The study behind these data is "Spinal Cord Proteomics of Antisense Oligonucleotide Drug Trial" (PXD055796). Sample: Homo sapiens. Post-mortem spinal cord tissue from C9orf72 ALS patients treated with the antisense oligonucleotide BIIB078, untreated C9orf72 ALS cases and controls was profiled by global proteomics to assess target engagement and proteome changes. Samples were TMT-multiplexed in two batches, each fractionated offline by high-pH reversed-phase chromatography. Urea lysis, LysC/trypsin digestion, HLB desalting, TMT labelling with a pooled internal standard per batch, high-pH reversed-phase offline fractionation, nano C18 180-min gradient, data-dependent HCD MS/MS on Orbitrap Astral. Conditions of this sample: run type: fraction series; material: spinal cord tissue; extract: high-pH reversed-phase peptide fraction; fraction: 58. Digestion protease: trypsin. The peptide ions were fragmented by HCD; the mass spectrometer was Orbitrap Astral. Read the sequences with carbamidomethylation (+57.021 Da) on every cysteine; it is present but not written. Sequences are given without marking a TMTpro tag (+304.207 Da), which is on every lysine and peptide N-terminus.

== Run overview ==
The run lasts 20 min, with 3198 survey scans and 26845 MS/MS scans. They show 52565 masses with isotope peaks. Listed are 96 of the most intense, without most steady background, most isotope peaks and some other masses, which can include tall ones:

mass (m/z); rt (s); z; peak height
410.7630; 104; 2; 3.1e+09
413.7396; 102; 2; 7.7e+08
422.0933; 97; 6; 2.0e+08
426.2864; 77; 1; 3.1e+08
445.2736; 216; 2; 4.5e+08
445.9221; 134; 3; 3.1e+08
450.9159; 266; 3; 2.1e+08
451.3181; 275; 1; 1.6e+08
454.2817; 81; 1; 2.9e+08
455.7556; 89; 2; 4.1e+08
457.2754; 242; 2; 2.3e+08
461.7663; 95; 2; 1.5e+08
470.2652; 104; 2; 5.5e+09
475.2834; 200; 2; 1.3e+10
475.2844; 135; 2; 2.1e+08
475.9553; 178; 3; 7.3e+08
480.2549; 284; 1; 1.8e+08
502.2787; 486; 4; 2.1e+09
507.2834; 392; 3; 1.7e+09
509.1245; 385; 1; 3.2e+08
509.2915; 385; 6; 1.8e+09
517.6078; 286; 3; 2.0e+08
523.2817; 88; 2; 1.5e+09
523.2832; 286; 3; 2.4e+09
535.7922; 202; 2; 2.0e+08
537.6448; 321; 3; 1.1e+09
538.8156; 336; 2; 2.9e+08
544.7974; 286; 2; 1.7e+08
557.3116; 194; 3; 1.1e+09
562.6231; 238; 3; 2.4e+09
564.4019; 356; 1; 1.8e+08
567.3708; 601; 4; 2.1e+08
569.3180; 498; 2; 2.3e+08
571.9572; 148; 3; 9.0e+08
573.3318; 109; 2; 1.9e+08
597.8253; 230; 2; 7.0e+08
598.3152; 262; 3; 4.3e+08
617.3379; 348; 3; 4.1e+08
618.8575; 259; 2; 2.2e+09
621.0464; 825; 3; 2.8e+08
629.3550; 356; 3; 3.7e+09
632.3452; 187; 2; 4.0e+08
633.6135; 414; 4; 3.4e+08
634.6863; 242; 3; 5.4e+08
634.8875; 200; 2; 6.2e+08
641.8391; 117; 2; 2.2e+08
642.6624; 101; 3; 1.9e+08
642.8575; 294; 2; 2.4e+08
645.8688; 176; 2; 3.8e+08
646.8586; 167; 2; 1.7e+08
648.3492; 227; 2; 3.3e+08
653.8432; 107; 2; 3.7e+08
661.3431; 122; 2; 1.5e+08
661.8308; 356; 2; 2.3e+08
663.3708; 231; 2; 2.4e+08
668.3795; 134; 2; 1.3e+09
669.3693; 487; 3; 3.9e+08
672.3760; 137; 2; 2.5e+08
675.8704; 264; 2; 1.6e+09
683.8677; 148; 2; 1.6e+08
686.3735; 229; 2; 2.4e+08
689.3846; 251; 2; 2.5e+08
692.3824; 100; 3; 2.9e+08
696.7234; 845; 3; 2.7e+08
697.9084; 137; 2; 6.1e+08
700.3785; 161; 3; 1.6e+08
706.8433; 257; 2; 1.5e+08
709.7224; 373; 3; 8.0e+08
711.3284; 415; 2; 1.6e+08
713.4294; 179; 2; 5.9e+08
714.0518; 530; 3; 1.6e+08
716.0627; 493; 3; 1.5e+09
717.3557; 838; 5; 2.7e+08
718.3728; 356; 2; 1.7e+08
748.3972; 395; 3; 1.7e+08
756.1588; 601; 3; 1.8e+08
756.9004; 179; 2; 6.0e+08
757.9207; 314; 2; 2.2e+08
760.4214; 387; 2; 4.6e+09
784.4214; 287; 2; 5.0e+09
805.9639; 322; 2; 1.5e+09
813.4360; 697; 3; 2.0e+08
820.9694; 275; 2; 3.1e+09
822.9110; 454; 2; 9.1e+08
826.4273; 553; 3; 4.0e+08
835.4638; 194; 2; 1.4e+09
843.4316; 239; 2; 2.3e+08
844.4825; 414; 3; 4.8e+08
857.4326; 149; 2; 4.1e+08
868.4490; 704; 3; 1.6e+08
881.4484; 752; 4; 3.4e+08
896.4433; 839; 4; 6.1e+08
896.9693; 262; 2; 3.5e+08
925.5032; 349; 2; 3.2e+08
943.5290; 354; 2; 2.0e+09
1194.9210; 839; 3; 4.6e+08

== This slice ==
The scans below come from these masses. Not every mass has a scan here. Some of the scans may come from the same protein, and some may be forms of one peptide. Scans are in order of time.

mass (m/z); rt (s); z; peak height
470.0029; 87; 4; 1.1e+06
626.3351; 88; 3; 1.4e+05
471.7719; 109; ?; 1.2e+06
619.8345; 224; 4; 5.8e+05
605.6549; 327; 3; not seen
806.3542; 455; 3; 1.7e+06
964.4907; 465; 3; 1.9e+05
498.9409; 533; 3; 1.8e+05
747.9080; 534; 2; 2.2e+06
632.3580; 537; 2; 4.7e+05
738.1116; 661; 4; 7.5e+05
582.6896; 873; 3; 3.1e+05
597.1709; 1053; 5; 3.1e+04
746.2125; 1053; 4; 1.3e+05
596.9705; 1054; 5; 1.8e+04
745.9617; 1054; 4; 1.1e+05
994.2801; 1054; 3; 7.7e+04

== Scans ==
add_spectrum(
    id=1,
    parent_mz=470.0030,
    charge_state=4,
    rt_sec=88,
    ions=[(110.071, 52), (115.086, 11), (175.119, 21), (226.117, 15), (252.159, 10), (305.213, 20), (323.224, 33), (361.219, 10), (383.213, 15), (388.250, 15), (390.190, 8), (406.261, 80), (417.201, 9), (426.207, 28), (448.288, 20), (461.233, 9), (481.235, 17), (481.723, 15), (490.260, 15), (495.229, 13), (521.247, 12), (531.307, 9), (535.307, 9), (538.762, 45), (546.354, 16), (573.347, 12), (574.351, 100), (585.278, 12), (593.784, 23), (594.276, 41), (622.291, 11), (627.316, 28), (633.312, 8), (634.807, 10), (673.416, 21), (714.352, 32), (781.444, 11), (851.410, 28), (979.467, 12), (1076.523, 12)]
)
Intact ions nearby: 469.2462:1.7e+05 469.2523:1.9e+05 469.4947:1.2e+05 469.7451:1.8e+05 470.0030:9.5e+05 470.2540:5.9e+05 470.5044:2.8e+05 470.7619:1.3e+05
Sequence: TPAVQPQHSHESVR
ID confidence: very strong, 99%
From: Protein FAM131B (FAM131B, Q86XD5)
Peak assignments:
110.071  H immonium
175.119  y1
226.117  QP internal
305.213  tag ion
361.219  y3
406.261  b1
417.201  y7-H2O^2
426.207  y7^2
481.235  y8-H2O^2
481.723  y8-NH3^2
490.260  y4
538.762  y9^2
546.354  a3
574.351  b3
593.784  y10-H2O^2
594.276  y10-NH3^2
627.316  y5
673.416  b4
714.352  y6
851.410  y7
979.467  y8
1076.523  y9

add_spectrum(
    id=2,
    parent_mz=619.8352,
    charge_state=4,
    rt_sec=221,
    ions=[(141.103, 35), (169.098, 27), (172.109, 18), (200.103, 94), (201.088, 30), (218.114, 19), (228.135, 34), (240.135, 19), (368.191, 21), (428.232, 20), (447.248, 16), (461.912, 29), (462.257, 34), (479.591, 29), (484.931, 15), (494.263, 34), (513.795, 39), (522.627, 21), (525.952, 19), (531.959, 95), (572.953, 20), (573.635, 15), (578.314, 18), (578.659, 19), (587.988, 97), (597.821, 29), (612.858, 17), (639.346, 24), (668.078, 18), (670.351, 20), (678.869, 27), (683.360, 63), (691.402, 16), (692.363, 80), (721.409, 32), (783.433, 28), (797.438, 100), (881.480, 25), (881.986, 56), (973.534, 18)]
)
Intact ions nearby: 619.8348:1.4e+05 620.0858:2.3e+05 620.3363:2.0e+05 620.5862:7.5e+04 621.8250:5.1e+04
Sequence: RAEGLGHEQTPLPAAQAQVQA
ID confidence: moderate, 70%
From: Microtubule-associated protein 6 (MAP6, Q96JE9), if the peptide is right
Peak assignments:
141.103  PA-CO internal
169.098  PA internal
200.103  y2-H2O
201.088  y2-NH3
218.114  y2
228.135  QV internal
240.135  PAA internal
368.191  PAAQ internal
428.232  b9^3
461.912  b10^3
494.263  b11^3
531.959  b12^3
587.988  b14^3
683.360  b10-H2O^2
692.363  b10^2
797.438  b12^2
881.480  b14^2

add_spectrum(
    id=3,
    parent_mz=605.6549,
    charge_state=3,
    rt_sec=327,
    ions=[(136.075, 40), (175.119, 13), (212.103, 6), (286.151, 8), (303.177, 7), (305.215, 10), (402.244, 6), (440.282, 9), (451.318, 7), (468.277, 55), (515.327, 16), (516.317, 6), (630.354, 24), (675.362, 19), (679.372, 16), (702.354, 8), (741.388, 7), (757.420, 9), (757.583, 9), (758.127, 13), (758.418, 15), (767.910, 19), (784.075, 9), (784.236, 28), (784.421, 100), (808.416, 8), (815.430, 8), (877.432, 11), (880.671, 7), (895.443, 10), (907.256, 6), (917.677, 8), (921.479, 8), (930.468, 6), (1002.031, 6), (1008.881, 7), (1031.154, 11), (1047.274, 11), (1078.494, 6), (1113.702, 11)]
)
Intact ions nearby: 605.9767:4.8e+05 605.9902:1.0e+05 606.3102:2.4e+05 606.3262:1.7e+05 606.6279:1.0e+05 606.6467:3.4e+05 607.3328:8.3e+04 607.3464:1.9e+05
Sequence: SPADPIDLGGQTSPR
ID confidence: strong, 90%
From: Vinexin (SORBS3, O60504)
Peak assignments:
175.119  y1
286.151  y5-NH3^2
305.215  tag ion
675.362  b4
702.354  y7
815.430  y8
930.468  y9

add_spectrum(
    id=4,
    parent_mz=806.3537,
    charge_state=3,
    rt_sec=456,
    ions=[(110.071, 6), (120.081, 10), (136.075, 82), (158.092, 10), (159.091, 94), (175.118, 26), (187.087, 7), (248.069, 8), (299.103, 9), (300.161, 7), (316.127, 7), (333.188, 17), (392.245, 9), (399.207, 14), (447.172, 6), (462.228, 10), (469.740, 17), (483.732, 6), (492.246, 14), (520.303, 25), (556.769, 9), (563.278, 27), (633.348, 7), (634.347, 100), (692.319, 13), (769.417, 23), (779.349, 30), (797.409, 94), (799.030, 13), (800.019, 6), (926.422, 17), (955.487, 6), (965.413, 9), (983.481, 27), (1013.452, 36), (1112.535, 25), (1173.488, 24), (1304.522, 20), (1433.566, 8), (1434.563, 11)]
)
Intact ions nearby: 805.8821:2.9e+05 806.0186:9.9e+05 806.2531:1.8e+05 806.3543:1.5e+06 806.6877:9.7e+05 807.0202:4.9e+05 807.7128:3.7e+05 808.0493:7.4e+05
Sequence: SQNYWEMCSFSETEASR via the M+1 peak
ID confidence: very strong, 99%
From: Inactive phospholipase C-like protein 1 (PLCL1, Q15111)
Peak assignments:
120.081  F immonium
136.075  Y immonium
158.092  y1-NH3
159.091  W immonium
175.118  y1
248.069  CS internal
316.127  WE internal
333.188  y3
392.245  b1
447.172  WEM internal
462.228  y4
520.303  b2
563.278  y5
634.347  b3
692.319  y6
769.417  a4
779.349  y7
797.409  b4
800.019  precursor-H2O^3
926.422  y8
983.481  b5
1013.452  y9
1112.535  b6
1173.488  y10
1304.522  y11
1433.566  y12
1434.563  y12 13C

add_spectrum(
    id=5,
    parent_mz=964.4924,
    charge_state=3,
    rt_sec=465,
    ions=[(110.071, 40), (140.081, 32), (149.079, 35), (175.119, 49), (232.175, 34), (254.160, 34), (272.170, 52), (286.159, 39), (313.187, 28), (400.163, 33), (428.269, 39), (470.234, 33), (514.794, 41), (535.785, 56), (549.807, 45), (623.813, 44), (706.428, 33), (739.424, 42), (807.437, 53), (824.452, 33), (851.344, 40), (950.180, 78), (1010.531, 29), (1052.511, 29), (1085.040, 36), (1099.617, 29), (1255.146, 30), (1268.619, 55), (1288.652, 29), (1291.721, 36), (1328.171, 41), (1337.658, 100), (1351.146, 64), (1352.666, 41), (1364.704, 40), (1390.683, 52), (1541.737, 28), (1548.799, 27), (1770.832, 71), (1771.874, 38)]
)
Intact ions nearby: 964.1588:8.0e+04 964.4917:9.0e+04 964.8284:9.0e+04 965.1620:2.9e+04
Sequence: YEGIGPVDESGMPIAPRSSVDRPR via the M+2 peak
ID confidence: weak, 60%
From: Vinexin (SORBS3, O60504), if the peptide is right
Peak assignments:
175.119  y1
254.160  y2-H2O
272.170  y2
428.269  y3
824.452  b5
1390.683  b11-H2O

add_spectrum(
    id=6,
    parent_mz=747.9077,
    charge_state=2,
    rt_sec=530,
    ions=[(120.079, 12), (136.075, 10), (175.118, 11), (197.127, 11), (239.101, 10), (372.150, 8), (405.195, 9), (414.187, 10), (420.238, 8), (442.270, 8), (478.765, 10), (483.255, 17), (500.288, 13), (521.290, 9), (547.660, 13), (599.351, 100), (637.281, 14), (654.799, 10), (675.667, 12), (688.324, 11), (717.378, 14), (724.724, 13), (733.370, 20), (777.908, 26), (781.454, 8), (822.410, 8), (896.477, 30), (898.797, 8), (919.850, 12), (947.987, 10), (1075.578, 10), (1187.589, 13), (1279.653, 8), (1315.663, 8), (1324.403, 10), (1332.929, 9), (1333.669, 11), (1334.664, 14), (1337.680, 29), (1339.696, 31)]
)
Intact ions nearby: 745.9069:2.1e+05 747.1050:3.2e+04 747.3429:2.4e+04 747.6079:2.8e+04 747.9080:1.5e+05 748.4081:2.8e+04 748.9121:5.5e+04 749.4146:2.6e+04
Sequence: DTIFDVPVER
ID confidence: very strong, 99%
From: Gamma-butyrobetaine dioxygenase (BBOX1, O75936)
Peak assignments:
120.079  F immonium
175.118  y1
420.238  b1
478.765  y8-H2O^2
483.255  y4-NH3
500.288  y4
521.290  b2
599.351  y5
781.454  b4
896.477  b5
1075.578  y9

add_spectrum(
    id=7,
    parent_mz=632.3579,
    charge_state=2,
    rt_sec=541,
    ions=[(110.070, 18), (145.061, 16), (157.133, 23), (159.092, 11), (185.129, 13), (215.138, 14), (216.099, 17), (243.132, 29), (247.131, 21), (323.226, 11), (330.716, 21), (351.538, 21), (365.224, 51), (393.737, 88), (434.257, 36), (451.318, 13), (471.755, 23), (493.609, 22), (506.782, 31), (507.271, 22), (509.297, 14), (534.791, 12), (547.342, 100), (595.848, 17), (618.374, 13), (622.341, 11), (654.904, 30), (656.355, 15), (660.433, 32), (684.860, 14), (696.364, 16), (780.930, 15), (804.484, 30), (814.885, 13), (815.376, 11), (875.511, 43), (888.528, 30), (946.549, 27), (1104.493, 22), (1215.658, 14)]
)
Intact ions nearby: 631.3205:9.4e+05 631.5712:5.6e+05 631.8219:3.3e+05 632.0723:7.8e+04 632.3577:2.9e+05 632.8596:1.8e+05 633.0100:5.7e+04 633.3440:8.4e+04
Sequence: EIISGAAALD
ID confidence: very strong, 99%
From: ATP synthase F(1) complex subunit gamma, mitochondrial (ATP5F1C, P36542)
Peak assignments:
216.099  SGA internal
247.131  y2
434.257  b1
547.342  b2
660.433  b3
804.484  b5
875.511  b6
946.549  b7

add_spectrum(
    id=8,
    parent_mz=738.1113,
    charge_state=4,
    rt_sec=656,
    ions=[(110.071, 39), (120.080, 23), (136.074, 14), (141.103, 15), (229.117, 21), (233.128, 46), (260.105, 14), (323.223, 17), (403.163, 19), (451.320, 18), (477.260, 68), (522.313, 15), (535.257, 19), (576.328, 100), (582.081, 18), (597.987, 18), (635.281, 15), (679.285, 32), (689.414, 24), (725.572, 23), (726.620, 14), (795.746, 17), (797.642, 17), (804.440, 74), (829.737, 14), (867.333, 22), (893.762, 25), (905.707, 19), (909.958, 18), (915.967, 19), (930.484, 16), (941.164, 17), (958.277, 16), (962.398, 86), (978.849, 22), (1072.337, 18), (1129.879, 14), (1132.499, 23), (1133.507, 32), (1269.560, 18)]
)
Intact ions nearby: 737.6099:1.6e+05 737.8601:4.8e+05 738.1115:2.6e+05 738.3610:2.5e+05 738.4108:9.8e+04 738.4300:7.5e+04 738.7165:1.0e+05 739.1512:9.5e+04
Sequence: GDVIDPYVCIEIHGIPADCSEQR via the M+2 peak
ID confidence: strong, 90%
From: Inactive phospholipase C-like protein 1 (PLCL1, Q15111)
Peak assignments:
110.071  H immonium
136.074  Y immonium
229.117  ID internal
260.105  VC internal
403.163  CIE internal
477.260  b2
576.328  b3
635.281  y11^2
679.285  y5
689.414  b4
804.440  b5
962.398  y8
1132.499  y10
1133.507  y10 13C
1269.560  y11

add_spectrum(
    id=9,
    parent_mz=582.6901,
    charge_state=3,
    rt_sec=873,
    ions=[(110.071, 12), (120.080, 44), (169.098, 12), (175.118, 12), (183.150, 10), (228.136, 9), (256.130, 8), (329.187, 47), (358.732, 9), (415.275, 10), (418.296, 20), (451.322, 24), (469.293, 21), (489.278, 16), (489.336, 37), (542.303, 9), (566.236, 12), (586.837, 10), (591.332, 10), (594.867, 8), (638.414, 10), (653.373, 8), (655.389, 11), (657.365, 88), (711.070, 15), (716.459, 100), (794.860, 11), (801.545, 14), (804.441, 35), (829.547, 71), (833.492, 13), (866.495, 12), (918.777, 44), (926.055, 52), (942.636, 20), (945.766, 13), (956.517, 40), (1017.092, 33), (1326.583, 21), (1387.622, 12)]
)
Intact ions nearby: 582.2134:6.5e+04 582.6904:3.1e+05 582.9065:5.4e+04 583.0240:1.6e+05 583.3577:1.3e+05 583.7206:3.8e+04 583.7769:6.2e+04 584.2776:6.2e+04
Sequence: IALGGLLFPASNLR
ID confidence: very strong, 99%
From: Sex hormone-binding globulin (SHBG, P04278)
Peak assignments:
120.080  F immonium
169.098  PA internal
175.118  y1
228.136  NL internal
256.130  PAS internal
329.187  y6^2
418.296  b1
489.278  y4
489.336  b2
542.303  y5-H2O
657.365  y6
716.459  b5
804.441  y7
829.547  b6
942.636  b7

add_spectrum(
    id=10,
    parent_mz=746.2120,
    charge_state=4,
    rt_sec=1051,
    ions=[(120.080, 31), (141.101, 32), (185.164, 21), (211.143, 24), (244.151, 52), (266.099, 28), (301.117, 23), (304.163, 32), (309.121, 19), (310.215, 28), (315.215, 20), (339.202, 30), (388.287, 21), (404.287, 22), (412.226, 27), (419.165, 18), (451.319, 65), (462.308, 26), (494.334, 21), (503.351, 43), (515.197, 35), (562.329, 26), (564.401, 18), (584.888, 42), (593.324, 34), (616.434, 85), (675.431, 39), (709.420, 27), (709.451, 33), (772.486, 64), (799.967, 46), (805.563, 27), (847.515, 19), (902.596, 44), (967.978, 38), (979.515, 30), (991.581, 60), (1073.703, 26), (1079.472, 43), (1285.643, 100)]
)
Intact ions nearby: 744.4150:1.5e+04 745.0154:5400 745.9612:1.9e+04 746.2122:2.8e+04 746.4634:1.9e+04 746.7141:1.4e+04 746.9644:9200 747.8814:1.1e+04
Sequence: VVLSSGSGPGLDLPLVLGLPLQLK via the M+1 peak
ID confidence: strong, 90%
From: Sex hormone-binding globulin (SHBG, P04278)
Peak assignments:
339.202  PLQ internal
404.287  b1
451.319  y1
503.351  b2
564.401  y2
584.888  y8-NH3^2
593.324  PGLDLP internal
616.434  b3
675.431  y3-NH3
772.486  b5-H2O
847.515  b6
902.596  y5
991.581  b8

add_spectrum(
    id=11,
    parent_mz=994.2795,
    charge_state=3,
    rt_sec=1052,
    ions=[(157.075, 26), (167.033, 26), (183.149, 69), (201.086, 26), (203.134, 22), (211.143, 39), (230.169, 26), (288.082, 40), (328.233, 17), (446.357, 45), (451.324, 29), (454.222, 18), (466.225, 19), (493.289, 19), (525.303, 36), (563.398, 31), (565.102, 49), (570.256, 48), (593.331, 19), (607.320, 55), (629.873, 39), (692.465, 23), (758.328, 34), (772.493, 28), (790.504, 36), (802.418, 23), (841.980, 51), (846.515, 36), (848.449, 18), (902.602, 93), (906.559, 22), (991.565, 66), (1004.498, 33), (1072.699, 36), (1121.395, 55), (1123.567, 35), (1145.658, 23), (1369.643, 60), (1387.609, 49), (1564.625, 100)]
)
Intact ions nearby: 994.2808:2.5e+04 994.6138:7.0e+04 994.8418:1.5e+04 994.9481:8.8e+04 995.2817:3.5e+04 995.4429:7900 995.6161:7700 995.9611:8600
Sequence: VVLSSGSGPGLDLPLVLGLPLQLK
ID confidence: strong, 90%
From: Sex hormone-binding globulin (SHBG, P04278)
Peak assignments:
451.324  y1
593.331  PGLDLP internal
692.465  y3
772.493  b5-H2O
790.504  b5
902.602  y5
991.565  b8
1072.699  y7
1145.658  b10

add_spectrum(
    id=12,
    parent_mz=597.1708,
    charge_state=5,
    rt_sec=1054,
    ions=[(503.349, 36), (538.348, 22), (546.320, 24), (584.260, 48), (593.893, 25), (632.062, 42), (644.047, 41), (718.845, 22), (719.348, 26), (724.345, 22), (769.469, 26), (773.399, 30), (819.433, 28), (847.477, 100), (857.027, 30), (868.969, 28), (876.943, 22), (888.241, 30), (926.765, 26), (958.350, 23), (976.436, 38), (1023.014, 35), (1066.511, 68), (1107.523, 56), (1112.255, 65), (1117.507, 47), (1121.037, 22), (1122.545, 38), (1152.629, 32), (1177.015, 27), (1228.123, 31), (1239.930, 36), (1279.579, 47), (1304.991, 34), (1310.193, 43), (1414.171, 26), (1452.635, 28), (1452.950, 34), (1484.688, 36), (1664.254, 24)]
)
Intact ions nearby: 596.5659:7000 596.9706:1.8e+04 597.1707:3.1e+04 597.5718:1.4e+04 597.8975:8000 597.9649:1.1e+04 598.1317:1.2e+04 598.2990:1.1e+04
Sequence: unassigned

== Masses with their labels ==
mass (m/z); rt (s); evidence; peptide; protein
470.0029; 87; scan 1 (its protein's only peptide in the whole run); TPAVQPQHSHESVR; FAM131B (rests on one peptide)
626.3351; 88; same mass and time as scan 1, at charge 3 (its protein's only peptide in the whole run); TPAVQPQHSHESVR; FAM131B (rests on one peptide)
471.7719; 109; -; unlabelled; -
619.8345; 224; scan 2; RAEGLGHEQTPLPAAQAQVQA (uncertain); MAP6, if the peptide is right
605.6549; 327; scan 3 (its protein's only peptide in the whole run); SPADPIDLGGQTSPR; SORBS3 (rests on one peptide)
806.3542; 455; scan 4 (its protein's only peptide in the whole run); SQNYWEMCSFSETEASR via the M+1 peak; PLCL1 (rests on one peptide)
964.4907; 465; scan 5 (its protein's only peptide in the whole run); YEGIGPVDESGMPIAPRSSVDRPR via the M+2 peak (uncertain); SORBS3, if the peptide is right (rests on one peptide)
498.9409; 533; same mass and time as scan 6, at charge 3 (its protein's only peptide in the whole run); DTIFDVPVER; BBOX1 (rests on one peptide)
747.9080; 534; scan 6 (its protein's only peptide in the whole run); DTIFDVPVER; BBOX1 (rests on one peptide)
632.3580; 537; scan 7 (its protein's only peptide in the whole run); EIISGAAALD; ATP5F1C (rests on one peptide)
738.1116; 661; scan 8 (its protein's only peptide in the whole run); GDVIDPYVCIEIHGIPADCSEQR via the M+2 peak; PLCL1 (rests on one peptide)
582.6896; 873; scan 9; IALGGLLFPASNLR; SHBG
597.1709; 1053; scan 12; unlabelled; -
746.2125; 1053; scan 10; VVLSSGSGPGLDLPLVLGLPLQLK via the M+1 peak; SHBG
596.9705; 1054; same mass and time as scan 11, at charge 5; VVLSSGSGPGLDLPLVLGLPLQLK; SHBG
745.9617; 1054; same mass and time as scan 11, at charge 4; VVLSSGSGPGLDLPLVLGLPLQLK; SHBG
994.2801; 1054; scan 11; VVLSSGSGPGLDLPLVLGLPLQLK; SHBG

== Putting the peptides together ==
- Scans 4 and 8: 2 peptides of Inactive phospholipase C-like protein 1 (PLCL1, Q15111). These scans cover residues 606-622 and 743-765 of its 1095 residues.
- Scans 9, 10 and 11: 2 peptides of Sex hormone-binding globulin (SHBG, P04278). These scans cover residues 170-183 and 286-309 of its 402 residues.